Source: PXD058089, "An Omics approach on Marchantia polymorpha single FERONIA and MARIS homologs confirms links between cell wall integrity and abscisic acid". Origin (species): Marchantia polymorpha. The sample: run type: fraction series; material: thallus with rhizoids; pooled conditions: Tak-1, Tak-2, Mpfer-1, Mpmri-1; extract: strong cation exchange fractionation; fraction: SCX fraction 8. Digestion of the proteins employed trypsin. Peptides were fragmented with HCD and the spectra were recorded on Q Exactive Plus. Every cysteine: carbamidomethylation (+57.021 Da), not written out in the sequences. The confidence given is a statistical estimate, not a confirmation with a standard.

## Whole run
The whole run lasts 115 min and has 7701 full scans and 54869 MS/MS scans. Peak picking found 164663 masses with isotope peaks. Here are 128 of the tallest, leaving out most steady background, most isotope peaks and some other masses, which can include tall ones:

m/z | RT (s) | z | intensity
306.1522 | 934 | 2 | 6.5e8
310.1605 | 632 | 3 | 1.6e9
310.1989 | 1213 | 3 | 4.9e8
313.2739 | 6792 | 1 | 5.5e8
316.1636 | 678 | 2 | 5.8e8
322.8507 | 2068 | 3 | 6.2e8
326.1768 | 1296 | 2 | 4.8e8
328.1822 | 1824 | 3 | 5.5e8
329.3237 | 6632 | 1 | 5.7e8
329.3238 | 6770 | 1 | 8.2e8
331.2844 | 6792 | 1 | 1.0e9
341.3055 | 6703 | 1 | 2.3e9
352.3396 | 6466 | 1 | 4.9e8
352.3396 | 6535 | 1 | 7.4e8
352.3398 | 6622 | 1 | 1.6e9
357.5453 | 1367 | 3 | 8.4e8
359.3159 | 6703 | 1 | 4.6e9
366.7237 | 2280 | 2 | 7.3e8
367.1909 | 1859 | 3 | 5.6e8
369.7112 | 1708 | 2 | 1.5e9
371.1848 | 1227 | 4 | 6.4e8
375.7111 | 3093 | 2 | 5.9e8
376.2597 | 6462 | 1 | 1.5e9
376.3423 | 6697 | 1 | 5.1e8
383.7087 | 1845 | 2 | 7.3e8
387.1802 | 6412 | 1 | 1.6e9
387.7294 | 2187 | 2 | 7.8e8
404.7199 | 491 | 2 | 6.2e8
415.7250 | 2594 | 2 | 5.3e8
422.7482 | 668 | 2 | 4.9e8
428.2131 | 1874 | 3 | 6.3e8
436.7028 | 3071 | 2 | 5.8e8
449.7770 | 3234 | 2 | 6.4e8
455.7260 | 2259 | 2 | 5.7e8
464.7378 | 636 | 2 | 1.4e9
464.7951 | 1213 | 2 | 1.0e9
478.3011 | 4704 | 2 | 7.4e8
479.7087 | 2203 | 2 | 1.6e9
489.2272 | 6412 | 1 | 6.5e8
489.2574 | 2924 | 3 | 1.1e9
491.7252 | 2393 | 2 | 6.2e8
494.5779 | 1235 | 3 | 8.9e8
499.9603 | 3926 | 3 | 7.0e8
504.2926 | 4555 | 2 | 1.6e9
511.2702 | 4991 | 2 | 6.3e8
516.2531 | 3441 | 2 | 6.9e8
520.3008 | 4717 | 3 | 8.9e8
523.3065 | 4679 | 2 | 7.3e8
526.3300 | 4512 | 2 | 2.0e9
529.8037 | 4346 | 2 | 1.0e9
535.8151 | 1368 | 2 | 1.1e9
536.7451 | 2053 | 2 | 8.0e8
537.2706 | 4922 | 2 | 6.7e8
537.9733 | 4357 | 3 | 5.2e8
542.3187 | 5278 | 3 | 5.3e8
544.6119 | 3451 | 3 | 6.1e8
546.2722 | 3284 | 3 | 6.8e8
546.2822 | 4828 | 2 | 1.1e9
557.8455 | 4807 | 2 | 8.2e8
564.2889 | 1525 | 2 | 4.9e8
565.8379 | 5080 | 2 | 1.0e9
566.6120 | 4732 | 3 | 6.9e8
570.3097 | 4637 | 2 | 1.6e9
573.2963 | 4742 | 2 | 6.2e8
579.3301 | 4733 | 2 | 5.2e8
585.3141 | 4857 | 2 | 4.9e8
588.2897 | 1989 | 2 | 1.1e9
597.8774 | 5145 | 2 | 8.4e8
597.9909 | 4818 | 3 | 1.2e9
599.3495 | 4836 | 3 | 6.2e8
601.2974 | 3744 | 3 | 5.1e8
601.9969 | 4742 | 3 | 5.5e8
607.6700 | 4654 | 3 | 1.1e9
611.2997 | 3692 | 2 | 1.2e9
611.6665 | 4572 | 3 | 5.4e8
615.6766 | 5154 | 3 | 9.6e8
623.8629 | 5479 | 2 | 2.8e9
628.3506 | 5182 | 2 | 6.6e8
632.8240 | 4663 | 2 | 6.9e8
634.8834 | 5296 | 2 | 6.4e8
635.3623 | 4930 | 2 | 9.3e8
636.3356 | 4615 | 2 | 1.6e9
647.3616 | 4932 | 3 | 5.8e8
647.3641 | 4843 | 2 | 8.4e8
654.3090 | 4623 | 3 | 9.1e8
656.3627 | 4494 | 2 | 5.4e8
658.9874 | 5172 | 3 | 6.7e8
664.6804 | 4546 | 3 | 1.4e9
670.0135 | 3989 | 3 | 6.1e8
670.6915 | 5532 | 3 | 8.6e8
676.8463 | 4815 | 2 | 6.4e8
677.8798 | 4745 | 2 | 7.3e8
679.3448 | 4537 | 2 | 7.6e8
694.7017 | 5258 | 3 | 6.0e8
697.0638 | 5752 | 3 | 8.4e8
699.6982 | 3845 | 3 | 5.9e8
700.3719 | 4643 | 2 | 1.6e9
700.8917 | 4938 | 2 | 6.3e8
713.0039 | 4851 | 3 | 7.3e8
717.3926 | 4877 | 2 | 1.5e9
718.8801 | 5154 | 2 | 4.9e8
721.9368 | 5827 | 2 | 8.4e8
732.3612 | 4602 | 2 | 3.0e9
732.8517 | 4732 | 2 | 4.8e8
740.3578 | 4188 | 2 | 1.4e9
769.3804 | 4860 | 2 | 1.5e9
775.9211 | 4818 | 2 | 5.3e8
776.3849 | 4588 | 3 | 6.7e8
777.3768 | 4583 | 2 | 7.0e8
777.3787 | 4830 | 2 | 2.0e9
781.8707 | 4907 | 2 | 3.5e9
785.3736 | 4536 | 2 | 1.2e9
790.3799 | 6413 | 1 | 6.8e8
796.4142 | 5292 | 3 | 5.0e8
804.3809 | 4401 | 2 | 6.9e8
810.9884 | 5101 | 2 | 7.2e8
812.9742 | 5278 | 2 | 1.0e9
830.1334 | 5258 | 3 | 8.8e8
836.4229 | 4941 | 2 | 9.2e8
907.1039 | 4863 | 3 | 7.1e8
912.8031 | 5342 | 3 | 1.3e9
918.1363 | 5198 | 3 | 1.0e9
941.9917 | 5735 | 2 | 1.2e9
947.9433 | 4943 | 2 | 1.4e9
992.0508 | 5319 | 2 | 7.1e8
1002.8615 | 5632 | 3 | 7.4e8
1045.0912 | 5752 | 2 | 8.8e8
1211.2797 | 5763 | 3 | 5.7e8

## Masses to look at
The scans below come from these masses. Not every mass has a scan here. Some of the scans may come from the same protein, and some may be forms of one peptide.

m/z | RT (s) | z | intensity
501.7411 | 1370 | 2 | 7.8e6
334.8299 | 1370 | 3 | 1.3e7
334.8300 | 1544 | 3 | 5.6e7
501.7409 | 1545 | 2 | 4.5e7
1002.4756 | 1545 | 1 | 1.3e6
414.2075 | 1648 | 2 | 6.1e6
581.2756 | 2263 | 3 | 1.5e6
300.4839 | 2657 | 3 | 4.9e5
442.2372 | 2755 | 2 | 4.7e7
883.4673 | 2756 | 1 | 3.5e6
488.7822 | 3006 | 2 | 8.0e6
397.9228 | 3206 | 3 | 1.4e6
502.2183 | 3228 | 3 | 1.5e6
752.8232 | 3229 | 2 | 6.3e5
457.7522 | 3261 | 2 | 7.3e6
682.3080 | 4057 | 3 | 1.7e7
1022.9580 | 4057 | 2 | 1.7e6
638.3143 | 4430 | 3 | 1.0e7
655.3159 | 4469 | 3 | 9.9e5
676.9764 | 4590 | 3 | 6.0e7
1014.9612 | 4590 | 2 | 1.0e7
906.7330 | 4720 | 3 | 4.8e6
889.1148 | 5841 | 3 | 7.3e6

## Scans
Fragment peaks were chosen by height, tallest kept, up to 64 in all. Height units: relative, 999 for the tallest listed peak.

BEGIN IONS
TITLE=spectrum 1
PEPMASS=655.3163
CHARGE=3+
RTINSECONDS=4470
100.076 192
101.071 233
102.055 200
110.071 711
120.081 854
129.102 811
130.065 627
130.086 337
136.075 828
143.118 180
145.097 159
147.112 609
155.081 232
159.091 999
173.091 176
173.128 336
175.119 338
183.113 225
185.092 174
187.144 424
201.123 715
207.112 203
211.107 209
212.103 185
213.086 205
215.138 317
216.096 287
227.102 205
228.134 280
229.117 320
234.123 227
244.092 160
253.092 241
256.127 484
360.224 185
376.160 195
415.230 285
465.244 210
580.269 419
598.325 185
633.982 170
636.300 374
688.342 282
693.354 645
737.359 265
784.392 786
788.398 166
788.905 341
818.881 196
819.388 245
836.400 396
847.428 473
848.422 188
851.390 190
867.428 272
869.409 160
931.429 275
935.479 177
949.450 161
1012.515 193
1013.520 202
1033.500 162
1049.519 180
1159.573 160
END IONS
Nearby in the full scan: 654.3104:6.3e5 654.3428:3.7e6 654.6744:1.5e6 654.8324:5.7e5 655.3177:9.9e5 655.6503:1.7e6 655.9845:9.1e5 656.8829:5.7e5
Ranked matches: {"DLVHDLPGWM(+15.99)GETHNVK": "98%"}
Labelled peaks: 147.112 [y1], 360.224 [y3], 598.325 [y5], 784.392 [y7], 931.429 [y8], 636.300 [y11^2], 818.881 [y14^2], 229.117 [b2], 465.244 [b4], 580.269 [b5], 693.354 [b6], 847.428 [b8], 1033.500 [b9], 129.102 [y1-18], 130.086 [y1-17], 867.428 [y8-64], 211.107 [b2-18], 201.123 [a2], 633.982 [precursor-64^3], 102.055 [immonium E], 110.071 [immonium H], 159.091 [immonium W], 819.388 [y14^2+i]

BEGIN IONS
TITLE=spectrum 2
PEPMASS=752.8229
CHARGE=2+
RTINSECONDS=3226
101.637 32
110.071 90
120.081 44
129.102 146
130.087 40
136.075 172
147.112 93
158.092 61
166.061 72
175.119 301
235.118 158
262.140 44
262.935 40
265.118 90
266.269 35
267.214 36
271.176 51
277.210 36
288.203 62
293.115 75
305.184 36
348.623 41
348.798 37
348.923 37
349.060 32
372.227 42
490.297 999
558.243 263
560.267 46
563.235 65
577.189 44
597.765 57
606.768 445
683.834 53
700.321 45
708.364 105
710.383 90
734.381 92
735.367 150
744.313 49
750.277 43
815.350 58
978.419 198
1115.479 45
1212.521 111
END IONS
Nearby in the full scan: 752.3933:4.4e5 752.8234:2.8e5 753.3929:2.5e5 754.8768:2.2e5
Ranked matches: {"YEPHYDYFQDK": "99%"}
Labelled peaks: 147.112 [y1], 262.140 [y2], 700.321 [y5], 815.350 [y6], 978.419 [y7], 1115.479 [y8], 558.243 [y8^2], 1212.521 [y9], 606.768 [y9^2], 293.115 [b2], 129.102 [y1-18], 130.087 [y1-17], 597.765 [y9-18^2], 265.118 [a2], 744.313 [precursor-17^2], 110.071 [immonium H], 120.081 [immonium F], 136.075 [immonium Y]

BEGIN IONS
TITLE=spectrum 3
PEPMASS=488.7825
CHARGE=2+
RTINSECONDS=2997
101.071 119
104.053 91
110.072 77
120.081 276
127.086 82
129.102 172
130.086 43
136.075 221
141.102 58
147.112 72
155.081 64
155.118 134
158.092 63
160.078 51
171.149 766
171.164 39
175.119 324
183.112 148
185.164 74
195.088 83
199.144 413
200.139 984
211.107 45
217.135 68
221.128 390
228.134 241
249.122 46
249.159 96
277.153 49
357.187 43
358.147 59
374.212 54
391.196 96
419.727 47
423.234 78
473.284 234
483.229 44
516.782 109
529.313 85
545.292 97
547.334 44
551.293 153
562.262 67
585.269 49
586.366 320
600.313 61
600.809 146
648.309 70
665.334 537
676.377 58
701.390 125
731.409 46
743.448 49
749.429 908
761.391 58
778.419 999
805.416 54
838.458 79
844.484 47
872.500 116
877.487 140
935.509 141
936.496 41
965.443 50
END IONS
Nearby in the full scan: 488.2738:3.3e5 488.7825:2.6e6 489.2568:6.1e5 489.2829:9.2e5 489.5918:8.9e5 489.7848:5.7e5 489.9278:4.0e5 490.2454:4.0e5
Ranked matches: {"VVINQFTR": "99%"}
Labelled peaks: 175.119 [y1], 423.234 [y3], 551.293 [y4], 665.334 [y5], 778.419 [y6], 877.487 [y7], 199.144 [b2], 701.390 [b6], 158.092 [y1-17], 648.309 [y5-17], 761.391 [y6-17], 171.149 [a2], 101.071 [immonium Q], 120.081 [immonium F]

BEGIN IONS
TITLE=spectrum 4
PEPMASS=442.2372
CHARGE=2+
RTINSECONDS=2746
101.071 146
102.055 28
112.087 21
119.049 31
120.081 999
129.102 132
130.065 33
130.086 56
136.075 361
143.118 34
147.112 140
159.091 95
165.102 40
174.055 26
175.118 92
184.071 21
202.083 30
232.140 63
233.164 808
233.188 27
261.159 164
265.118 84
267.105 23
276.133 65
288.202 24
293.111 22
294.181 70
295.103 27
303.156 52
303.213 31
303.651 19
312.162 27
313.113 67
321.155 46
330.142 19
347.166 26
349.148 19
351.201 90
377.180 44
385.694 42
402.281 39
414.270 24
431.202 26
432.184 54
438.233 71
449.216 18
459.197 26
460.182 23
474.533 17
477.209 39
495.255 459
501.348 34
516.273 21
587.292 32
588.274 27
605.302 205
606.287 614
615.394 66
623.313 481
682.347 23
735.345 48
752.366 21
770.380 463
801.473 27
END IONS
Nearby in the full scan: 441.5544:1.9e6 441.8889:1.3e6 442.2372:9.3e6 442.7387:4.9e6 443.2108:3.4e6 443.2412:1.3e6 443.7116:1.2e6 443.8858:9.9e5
Ranked matches: {"LFQGSGFK": "99%"}
Labelled peaks: 147.112 [y1], 294.181 [y2], 351.201 [y3], 438.233 [y4], 495.255 [y5], 623.313 [y6], 312.162 [y6^2], 770.380 [y7], 385.694 [y7^2], 261.159 [b2], 129.102 [y1-18], 130.086 [y1-17], 605.302 [y6-18], 606.287 [y6-17], 303.156 [y6-18^2], 752.366 [y7-18], 377.180 [y7-17^2], 233.164 [a2], 184.071 [int. GSG-18], 202.083 [int. GSG], 276.133 [int. FQ], 330.142 [int. QGSG], 349.148 [int. GSGF], 101.071 [immonium Q], 120.081 [immonium F]

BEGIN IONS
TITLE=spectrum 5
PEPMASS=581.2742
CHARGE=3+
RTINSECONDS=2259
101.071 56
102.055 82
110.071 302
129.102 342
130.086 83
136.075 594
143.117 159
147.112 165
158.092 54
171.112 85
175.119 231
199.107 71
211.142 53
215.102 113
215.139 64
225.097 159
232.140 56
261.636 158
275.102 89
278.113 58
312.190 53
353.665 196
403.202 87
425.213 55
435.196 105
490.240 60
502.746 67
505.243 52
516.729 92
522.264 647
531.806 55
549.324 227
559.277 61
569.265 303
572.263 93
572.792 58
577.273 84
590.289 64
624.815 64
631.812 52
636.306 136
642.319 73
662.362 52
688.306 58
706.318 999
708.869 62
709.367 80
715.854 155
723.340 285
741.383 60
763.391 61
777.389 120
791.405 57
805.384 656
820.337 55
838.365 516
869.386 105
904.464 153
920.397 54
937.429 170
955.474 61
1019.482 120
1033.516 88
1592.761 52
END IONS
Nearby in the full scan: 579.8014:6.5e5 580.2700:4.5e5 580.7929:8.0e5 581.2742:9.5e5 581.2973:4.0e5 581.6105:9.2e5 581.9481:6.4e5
Ranked matches: {"RVM(+15.99)SSEVVDSNPYSR": "90%"}
Labelled peaks: 175.119 [y1], 425.213 [y3], 522.264 [y4], 261.636 [y4^2], 636.306 [y5], 723.340 [y6], 838.365 [y7], 937.429 [y8], 490.240 [b4], 577.273 [b5], 706.318 [b6], 353.665 [b6^2], 805.384 [b7], 403.202 [b7^2], 904.464 [b8], 1019.482 [b9], 158.092 [y1-17], 505.243 [y4-17], 920.397 [y8-17], 642.319 [b6-64], 688.306 [b6-18], 741.383 [b7-64], 777.389 [a7], 215.102 [int. VD], 102.055 [immonium E], 136.075 [immonium Y]

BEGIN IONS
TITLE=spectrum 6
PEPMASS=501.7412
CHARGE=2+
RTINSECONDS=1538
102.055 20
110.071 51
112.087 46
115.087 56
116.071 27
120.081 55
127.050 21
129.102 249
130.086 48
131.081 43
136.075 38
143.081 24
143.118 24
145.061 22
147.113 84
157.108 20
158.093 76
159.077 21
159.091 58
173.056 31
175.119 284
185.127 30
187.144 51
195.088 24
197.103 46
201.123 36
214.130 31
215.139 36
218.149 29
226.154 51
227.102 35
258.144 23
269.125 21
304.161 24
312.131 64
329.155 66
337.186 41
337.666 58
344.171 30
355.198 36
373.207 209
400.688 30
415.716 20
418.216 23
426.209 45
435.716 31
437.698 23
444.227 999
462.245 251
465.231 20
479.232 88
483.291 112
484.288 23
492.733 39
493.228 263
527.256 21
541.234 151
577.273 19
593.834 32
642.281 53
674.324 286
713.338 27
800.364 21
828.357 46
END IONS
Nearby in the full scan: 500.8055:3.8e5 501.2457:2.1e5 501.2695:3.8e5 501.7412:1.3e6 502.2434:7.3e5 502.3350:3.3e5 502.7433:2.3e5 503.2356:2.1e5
Ranked matches: {"N(+0.98)GRPDTWR": "99%"}
Labelled peaks: 175.119 [y1], 462.245 [y3], 577.273 [y4], 674.324 [y5], 337.666 [y5^2], 415.716 [y6^2], 444.227 [y7^2], 173.056 [b2], 329.155 [b3], 426.209 [b4], 541.234 [b5], 642.281 [b6], 828.357 [b7], 157.108 [y1-18], 158.093 [y1-17], 344.171 [y2-17], 435.716 [y7-17^2], 312.131 [b3-17], 145.061 [a2], 800.364 [a7], 492.733 [precursor-18^2], 493.228 [precursor-17^2], 214.130 [int. GR], 112.087 [immonium R-17], 159.091 [immonium W]

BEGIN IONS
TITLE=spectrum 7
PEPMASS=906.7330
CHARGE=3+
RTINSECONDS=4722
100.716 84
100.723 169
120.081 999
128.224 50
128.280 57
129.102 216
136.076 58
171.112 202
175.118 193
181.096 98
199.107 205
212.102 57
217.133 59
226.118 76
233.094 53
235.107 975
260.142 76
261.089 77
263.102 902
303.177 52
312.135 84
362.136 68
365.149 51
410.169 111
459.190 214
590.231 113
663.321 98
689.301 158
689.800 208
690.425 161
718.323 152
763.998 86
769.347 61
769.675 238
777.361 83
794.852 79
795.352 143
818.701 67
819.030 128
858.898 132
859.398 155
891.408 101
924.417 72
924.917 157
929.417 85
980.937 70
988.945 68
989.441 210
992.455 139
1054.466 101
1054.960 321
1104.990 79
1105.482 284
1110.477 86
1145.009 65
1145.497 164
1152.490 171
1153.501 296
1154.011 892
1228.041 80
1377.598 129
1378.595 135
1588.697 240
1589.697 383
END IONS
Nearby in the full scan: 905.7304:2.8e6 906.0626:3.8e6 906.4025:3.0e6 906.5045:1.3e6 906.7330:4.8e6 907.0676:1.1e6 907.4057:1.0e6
Ranked matches: {"DFFPTMEMKPNPQCTNNSCLQR as its M+3 isotope": "99%"}
Labelled peaks: 175.118 [y1], 303.177 [y2], 663.321 [y5], 777.361 [y6], 891.408 [y7], 992.455 [y8], 1152.490 [y9], 1377.598 [y11], 689.301 [y11^2], 1588.697 [y13], 794.852 [y13^2], 858.898 [y14^2], 924.417 [y15^2], 988.945 [y16^2], 1054.466 [y17^2], 1104.990 [y18^2], 1153.501 [y19^2], 769.347 [y19^3], 263.102 [b2], 410.169 [b3], 718.323 [b12^2], 1145.009 [y19-17^2], 1110.477 [b9-17], 235.107 [a2], 171.112 [int. PT-28], 181.096 [int. PT-18], 199.107 [int. PT], 212.102 [int. PN], 226.118 [int. PQ], 233.094 [int. TM], 260.142 [int. MK], 261.089 [int. ME], 362.136 [int. TME], 459.190 [int. PTME], 590.231 [int. PTMEM], 120.081 [immonium F], 689.800 [y11^2+i], 769.675 [y19^3+i], 795.352 [y13^2+i], 859.398 [y14^2+i], 924.917 [y15^2+i], 989.441 [y16^2+i], 1054.960 [y17^2+i], 1105.482 [y18^2+i], 1154.011 [y19^2+i], 1378.595 [y11+i], 1589.697 [y13+i]

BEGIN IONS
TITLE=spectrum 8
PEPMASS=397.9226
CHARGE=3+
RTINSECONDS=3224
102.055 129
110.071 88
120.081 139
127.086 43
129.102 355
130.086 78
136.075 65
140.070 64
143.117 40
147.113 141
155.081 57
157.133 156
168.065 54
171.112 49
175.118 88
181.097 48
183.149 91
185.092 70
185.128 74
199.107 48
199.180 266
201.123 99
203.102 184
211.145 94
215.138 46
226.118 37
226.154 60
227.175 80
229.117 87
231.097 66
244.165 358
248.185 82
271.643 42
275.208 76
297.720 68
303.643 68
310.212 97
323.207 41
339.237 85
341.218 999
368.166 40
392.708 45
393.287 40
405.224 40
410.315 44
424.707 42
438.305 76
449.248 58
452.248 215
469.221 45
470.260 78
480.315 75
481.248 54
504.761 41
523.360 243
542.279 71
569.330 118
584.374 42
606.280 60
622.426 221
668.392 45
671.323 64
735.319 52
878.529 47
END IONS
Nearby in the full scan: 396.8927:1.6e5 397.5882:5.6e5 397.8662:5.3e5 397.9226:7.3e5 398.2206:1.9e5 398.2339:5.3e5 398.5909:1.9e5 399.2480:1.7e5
Ranked matches: {"ALKPLVVEPPK as its M+1 isotope": "99%"}
Labelled peaks: 147.113 [y1], 244.165 [y2], 341.218 [y3], 171.112 [y3^2], 470.260 [y4], 569.330 [y5], 668.392 [y6], 878.529 [y8], 185.128 [b2], 523.360 [b5], 622.426 [b6], 129.102 [y1-18], 130.086 [y1-17], 226.154 [y2-18], 323.207 [y3-18], 452.248 [y4-18], 157.133 [a2], 183.149 [int. PL-28], 201.123 [int. VE-28], 211.145 [int. PL], 229.117 [int. VE], 310.212 [int. PLV], 339.237 [int. LKP], 438.305 [int. KPLV], 102.055 [immonium E]

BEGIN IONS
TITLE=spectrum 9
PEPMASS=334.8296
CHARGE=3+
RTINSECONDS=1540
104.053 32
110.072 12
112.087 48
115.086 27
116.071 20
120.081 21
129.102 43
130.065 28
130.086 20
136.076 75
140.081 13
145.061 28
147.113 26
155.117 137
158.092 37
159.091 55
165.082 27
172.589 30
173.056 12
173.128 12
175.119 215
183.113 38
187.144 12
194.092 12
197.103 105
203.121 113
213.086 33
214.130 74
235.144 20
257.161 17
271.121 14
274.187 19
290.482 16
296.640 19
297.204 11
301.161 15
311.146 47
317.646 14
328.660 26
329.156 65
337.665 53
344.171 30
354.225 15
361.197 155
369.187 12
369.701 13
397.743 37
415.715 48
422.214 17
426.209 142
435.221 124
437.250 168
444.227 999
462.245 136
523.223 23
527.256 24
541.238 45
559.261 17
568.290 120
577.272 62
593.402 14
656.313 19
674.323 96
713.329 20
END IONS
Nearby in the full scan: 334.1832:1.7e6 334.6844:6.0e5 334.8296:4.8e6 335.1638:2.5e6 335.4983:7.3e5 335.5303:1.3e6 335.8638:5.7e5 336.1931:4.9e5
The same neutral mass as scan 6, in a different charge state and at about the same time. The peaks in common include scan 6's b5, y1, y3, y4, y5, y5^2, y6^2 and y7^2.
Ranked matches: {"N(+0.98)GRPDTWR": "99%"}
Labelled peaks: 175.119 [y1], 361.197 [y2], 462.245 [y3], 577.272 [y4], 674.323 [y5], 337.665 [y5^2], 415.715 [y6^2], 444.227 [y7^2], 173.056 [b2], 329.156 [b3], 165.082 [b3^2], 426.209 [b4], 541.238 [b5], 271.121 [b5^2], 158.092 [y1-17], 344.171 [y2-17], 172.589 [y2-17^2], 559.261 [y4-18], 656.313 [y5-18], 328.660 [y5-18^2], 435.221 [y7-18^2], 311.146 [b3-18], 523.223 [b5-18], 145.061 [a2], 301.161 [a3], 213.086 [int. PD], 214.130 [int. GR], 369.187 [int. RPD], 112.087 [immonium R-17], 159.091 [immonium W]

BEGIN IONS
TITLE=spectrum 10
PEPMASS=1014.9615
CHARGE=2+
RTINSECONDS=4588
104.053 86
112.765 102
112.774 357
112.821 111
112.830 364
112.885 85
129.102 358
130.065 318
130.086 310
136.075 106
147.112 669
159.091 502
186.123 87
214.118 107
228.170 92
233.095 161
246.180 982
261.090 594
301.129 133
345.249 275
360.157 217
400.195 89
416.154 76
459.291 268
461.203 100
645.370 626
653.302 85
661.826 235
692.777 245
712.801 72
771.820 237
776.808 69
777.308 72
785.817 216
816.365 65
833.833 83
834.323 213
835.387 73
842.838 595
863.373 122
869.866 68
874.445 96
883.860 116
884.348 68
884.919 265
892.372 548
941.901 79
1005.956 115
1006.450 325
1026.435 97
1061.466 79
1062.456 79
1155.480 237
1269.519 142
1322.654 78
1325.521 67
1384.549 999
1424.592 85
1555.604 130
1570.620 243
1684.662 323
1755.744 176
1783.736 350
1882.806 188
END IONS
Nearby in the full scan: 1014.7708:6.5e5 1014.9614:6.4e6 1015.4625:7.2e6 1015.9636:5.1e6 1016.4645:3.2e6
Ranked matches: {"MEVTMDRYENDWNVVK": "99%"}
Labelled peaks: 147.112 [y1], 246.180 [y2], 345.249 [y3], 459.291 [y4], 645.370 [y5], 874.445 [y7], 1322.654 [y10], 661.826 [y10^2], 835.387 [y13^2], 884.919 [y14^2], 261.090 [b2], 360.157 [b3], 461.203 [b4], 863.373 [b7], 1026.435 [b8], 1155.480 [b9], 1269.519 [b10], 1384.549 [b11], 692.777 [b11^2], 1570.620 [b12], 785.817 [b12^2], 1684.662 [b13], 842.838 [b13^2], 1783.736 [b14], 892.372 [b14^2], 1882.806 [b15], 941.901 [b15^2], 129.102 [y1-18], 130.086 [y1-17], 228.170 [y2-18], 776.808 [b12-18^2], 777.308 [b12-17^2], 833.833 [b13-18^2], 834.323 [b13-17^2], 883.860 [b14-17^2], 233.095 [a2], 1755.744 [a14], 1005.956 [precursor-18^2], 1006.450 [precursor-17^2], 186.123 [int. NV-28], 214.118 [int. NV], 301.129 [int. WN], 400.195 [int. WNV], 416.154 [int. NDW], 104.053 [immonium M], 136.075 [immonium Y], 159.091 [immonium W]

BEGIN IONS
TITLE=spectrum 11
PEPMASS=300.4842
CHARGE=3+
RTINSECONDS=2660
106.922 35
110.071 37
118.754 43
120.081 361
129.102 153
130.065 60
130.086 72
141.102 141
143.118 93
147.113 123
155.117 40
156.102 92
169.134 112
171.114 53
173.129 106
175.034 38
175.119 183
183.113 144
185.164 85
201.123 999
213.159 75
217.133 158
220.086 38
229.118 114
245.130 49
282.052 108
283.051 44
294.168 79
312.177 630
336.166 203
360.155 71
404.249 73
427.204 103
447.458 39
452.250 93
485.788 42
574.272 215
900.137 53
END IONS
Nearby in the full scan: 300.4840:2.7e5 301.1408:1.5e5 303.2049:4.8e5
Ranked matches: {"DLPFDHR": "90%"}
Labelled peaks: 175.119 [y1], 312.177 [y2], 427.204 [y3], 574.272 [y4], 336.166 [y5^2], 229.118 [b2], 294.168 [y2-18], 201.123 [a2], 217.133 [int. PF-28], 245.130 [int. PF], 360.155 [int. PFD], 110.071 [immonium H], 120.081 [immonium F]

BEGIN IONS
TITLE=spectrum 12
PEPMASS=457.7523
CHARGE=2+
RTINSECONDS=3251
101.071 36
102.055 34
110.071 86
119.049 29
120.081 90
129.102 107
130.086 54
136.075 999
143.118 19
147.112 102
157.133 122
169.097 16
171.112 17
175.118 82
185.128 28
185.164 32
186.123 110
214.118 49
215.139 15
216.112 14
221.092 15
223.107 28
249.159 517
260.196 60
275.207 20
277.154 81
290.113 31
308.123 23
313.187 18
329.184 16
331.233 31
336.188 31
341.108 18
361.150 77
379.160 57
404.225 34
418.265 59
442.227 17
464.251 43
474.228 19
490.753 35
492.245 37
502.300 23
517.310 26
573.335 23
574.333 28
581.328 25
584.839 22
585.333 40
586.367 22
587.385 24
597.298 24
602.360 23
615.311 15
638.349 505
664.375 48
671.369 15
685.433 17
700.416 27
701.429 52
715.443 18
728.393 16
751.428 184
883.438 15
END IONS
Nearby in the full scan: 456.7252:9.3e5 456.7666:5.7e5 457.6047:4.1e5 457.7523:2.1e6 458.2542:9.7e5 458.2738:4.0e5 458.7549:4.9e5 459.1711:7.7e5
Ranked matches: {"YLGYSALK": "99%"}
Labelled peaks: 147.112 [y1], 260.196 [y2], 331.233 [y3], 418.265 [y4], 581.328 [y5], 638.349 [y6], 751.428 [y7], 277.154 [b2], 129.102 [y1-18], 130.086 [y1-17], 249.159 [a2], 143.118 [int. LG-28], 157.133 [int. AL-28], 171.112 [int. LG], 185.128 [int. AL], 221.092 [int. GY], 290.113 [int. GYS-18], 308.123 [int. GYS], 379.160 [int. GYSA], 136.075 [immonium Y]

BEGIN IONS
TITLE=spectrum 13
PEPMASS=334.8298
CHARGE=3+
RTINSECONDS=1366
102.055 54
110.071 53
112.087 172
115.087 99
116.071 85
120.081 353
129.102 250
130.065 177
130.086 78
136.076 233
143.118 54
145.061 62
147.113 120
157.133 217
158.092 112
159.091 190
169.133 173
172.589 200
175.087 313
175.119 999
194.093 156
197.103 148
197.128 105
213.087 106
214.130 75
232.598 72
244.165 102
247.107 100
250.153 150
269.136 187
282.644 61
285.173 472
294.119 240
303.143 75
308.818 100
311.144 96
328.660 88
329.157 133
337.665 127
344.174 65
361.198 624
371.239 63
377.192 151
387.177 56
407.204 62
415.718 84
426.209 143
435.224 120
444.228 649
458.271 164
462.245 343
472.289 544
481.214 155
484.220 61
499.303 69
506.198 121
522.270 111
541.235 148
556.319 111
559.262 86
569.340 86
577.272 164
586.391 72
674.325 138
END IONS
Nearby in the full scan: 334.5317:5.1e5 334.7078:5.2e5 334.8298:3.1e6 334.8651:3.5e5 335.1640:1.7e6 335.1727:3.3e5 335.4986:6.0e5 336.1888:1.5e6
The same neutral mass as scan 6, at another charge, but 3 min earlier. Recurring here: scan 6's b5, y1, y3, y4, y5, y5^2, y6^2 and y7^2.
Ranked matches: {"N(+0.98)GRPDTWR": "99%"}
Labelled peaks: 175.119 [y1], 361.198 [y2], 462.245 [y3], 577.272 [y4], 674.325 [y5], 337.665 [y5^2], 415.718 [y6^2], 444.228 [y7^2], 329.157 [b3], 426.209 [b4], 541.235 [b5], 158.092 [y1-17], 344.174 [y2-17], 172.589 [y2-17^2], 559.262 [y4-18], 328.660 [y5-18^2], 407.204 [y6-17^2], 435.224 [y7-18^2], 311.144 [b3-18], 145.061 [a2], 213.087 [int. PD], 214.130 [int. GR], 112.087 [immonium R-17], 159.091 [immonium W]

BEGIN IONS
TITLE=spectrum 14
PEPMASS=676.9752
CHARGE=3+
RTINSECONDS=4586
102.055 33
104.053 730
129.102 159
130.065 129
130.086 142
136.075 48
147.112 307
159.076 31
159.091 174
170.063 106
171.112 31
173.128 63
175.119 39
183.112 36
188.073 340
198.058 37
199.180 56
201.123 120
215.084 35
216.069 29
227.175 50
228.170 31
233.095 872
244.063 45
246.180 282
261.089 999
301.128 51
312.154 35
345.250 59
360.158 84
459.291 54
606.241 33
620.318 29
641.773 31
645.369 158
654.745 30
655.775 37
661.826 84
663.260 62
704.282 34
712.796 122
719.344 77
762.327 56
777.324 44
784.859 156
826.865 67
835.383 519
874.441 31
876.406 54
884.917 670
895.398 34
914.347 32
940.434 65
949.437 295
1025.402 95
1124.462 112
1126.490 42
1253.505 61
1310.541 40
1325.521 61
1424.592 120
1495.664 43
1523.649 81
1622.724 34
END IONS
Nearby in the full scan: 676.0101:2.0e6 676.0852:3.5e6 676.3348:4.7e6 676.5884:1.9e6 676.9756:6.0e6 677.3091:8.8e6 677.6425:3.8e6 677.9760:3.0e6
Same neutral mass as scan 10, in a different charge state and at about the same time. Shared peaks include that scan's y2, y3, y4, y5, y7, y10^2, y13^2 and y14^2.
Ranked matches: {"MEVTMDRYENDWNVVK": "99%"}
Labelled peaks: 147.112 [y1], 246.180 [y2], 345.250 [y3], 173.128 [y3^2], 459.291 [y4], 645.369 [y5], 874.441 [y7], 661.826 [y10^2], 719.344 [y11^2], 784.859 [y12^2], 835.383 [y13^2], 884.917 [y14^2], 949.437 [y15^2], 261.089 [b2], 360.158 [b3], 129.102 [y1-18], 130.086 [y1-17], 228.170 [y2-18], 826.865 [y13-17^2], 876.406 [y14-17^2], 940.434 [y15-18^2], 233.095 [a2], 183.112 [int. VT-18], 201.123 [int. VT], 301.128 [int. WN], 102.055 [immonium E], 104.053 [immonium M], 136.075 [immonium Y], 159.091 [immonium W]

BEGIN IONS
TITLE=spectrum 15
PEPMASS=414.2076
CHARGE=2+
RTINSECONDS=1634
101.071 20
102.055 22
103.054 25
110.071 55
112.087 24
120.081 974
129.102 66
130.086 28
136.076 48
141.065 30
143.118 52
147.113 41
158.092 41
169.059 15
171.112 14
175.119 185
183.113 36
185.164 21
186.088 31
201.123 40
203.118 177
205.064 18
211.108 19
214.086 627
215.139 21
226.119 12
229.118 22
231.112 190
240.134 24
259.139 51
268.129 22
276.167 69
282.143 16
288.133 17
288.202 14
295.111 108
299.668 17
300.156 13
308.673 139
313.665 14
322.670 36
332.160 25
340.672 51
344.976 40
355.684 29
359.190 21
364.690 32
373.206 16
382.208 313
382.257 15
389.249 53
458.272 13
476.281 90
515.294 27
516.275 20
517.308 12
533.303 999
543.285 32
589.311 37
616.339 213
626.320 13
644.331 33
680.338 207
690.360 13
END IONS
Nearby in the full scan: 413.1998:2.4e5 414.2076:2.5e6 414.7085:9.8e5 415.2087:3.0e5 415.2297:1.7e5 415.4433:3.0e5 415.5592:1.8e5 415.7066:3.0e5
Ranked matches: {"FM(+15.99)GSLTR": "99%"}
Labelled peaks: 175.119 [y1], 276.167 [y2], 389.249 [y3], 476.281 [y4], 533.303 [y5], 680.338 [y6], 340.672 [y6^2], 295.111 [b2], 158.092 [y1-17], 259.139 [y2-17], 458.272 [y4-18], 515.294 [y5-18], 516.275 [y5-17], 616.339 [y6-64], 308.673 [y6-64^2], 332.160 [y6-17^2], 231.112 [b2-64], 288.133 [b3-64], 382.208 [precursor-64^2], 183.113 [int. SL-18], 201.123 [int. SL], 205.064 [int. M(+15.99)G], 215.139 [int. LT], 359.190 [int. GSLT], 112.087 [immonium R-17], 120.081 [immonium F]

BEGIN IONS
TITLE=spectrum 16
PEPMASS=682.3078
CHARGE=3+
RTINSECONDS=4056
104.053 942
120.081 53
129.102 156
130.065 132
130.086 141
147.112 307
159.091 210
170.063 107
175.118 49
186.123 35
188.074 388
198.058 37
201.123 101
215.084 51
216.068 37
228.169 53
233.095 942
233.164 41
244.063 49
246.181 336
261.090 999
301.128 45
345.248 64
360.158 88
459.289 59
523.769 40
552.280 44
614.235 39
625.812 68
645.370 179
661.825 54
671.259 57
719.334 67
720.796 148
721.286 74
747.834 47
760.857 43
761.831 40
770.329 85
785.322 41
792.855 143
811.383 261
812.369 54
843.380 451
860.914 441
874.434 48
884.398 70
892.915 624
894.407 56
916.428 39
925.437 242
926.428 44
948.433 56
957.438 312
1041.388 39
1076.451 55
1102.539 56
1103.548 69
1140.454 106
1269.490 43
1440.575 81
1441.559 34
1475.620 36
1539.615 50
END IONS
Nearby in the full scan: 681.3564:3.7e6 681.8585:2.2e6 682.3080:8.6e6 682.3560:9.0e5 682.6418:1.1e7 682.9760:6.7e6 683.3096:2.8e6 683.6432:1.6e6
Relative to scan 10, the neutral mass is about 15.99 Da heavier. Shared peaks include scan 10's b3, y1, y2, y3, y4, y5, y7 and y10^2. Moved by the same mass, divided by the ion's charge: that scan's y13^2 to 843.380, y14^2 to 892.915.
Ranked matches: {"MEVTM(+15.99)DRYENDWNVVK": "99%"}
Labelled peaks: 147.112 [y1], 246.181 [y2], 345.248 [y3], 459.289 [y4], 645.370 [y5], 874.434 [y7], 661.825 [y10^2], 719.334 [y11^2], 792.855 [y12^2], 843.380 [y13^2], 892.915 [y14^2], 957.438 [y15^2], 261.090 [b2], 360.158 [b3], 129.102 [y1-18], 130.086 [y1-17], 228.169 [y2-18], 760.857 [y12-64^2], 811.383 [y13-64^2], 860.914 [y14-64^2], 884.398 [y14-17^2], 925.437 [y15-64^2], 948.433 [y15-18^2], 233.095 [a2], 201.123 [int. VT], 301.128 [int. WN], 104.053 [immonium M], 159.091 [immonium W]

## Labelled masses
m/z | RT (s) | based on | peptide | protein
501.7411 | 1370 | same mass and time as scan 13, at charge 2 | N(+0.98)GRPDTWR | phosphoglycerate mutase (2,3-diphosphoglycerate-independent) (A0A176WRA1)
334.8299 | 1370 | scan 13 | N(+0.98)GRPDTWR | phosphoglycerate mutase (2,3-diphosphoglycerate-independent) (A0A176WRA1)
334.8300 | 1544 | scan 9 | N(+0.98)GRPDTWR | phosphoglycerate mutase (2,3-diphosphoglycerate-independent) (A0A176WRA1)
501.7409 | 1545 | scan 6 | N(+0.98)GRPDTWR | phosphoglycerate mutase (2,3-diphosphoglycerate-independent) (A0A176WRA1)
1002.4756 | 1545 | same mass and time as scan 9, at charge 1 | N(+0.98)GRPDTWR | phosphoglycerate mutase (2,3-diphosphoglycerate-independent) (A0A176WRA1)
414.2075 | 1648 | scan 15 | FM(+15.99)GSLTR | Ubiquitin-like modifier-activating enzyme 5 (A0AAF6BZB5)
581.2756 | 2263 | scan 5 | RVM(+15.99)SSEVVDSNPYSR | Ubiquitin-like modifier-activating enzyme 5 (A0AAF6BZB5)
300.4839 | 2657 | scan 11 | DLPFDHR | NADPH:adrenodoxin oxidoreductase, mitochondrial (A0A176WF58)
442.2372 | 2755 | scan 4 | LFQGSGFK | phosphoglycerate mutase (2,3-diphosphoglycerate-independent) (A0A176WRA1)
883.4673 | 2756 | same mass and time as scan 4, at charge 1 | LFQGSGFK | phosphoglycerate mutase (2,3-diphosphoglycerate-independent) (A0A176WRA1)
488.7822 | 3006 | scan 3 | VVINQFTR | NADPH:adrenodoxin oxidoreductase, mitochondrial (A0A176WF58)
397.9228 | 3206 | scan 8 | ALKPLVVEPPK as its M+1 isotope | Fe2OG dioxygenase domain-containing protein (A0A176VLD3)
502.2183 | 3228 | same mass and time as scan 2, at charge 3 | YEPHYDYFQDK | Fe2OG dioxygenase domain-containing protein (A0A176VLD3)
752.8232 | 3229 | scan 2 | YEPHYDYFQDK | Fe2OG dioxygenase domain-containing protein (A0A176VLD3)
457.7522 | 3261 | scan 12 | YLGYSALK | Ubiquitin-like modifier-activating enzyme 5 (A0AAF6BZB5)
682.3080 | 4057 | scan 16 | MEVTM(+15.99)DRYENDWNVVK | phosphoglycerate mutase (2,3-diphosphoglycerate-independent) (A0A176WRA1)
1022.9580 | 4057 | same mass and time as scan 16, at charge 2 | MEVTM(+15.99)DRYENDWNVVK | phosphoglycerate mutase (2,3-diphosphoglycerate-independent) (A0A176WRA1)
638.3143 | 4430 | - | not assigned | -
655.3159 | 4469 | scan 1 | DLVHDLPGWM(+15.99)GETHNVK | Fe2OG dioxygenase domain-containing protein (A0A176VLD3)
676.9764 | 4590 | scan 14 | MEVTMDRYENDWNVVK | phosphoglycerate mutase (2,3-diphosphoglycerate-independent) (A0A176WRA1)
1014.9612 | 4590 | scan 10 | MEVTMDRYENDWNVVK | phosphoglycerate mutase (2,3-diphosphoglycerate-independent) (A0A176WRA1)
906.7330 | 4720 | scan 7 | DFFPTMEMKPNPQCTNNSCLQR as its M+3 isotope | Ubiquitin-like modifier-activating enzyme 5 (A0AAF6BZB5)
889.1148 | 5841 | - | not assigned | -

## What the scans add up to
- Scans 1, 2 and 8: 3 peptides of Fe2OG dioxygenase domain-containing protein (AXG93_4012s1440, A0A176VLD3). These scans cover residues 20-47 and 234-244 of its 392 residues.
- Scans 3 and 11: 2 peptides of NADPH:adrenodoxin oxidoreductase, mitochondrial (AXG93_3415s1040, A0A176WF58). These scans cover residues 84-91 and 382-388 of its 515 residues.
- Scans 4, 6, 9, 10, 13, 14 and 16: 3 peptides of phosphoglycerate mutase (2,3-diphosphoglycerate-independent) (AXG93_2528s1830, A0A176WRA1). These scans cover residues 50-57, 106-113 and 203-218 of its 567 residues.
- Scans 5, 7, 12 and 15: 4 peptides of Ubiquitin-like modifier-activating enzyme 5 (Mp_7g13840, A0AAF6BZB5). These scans cover residues 20-34, 139-145 and 265-294 of its 405 residues.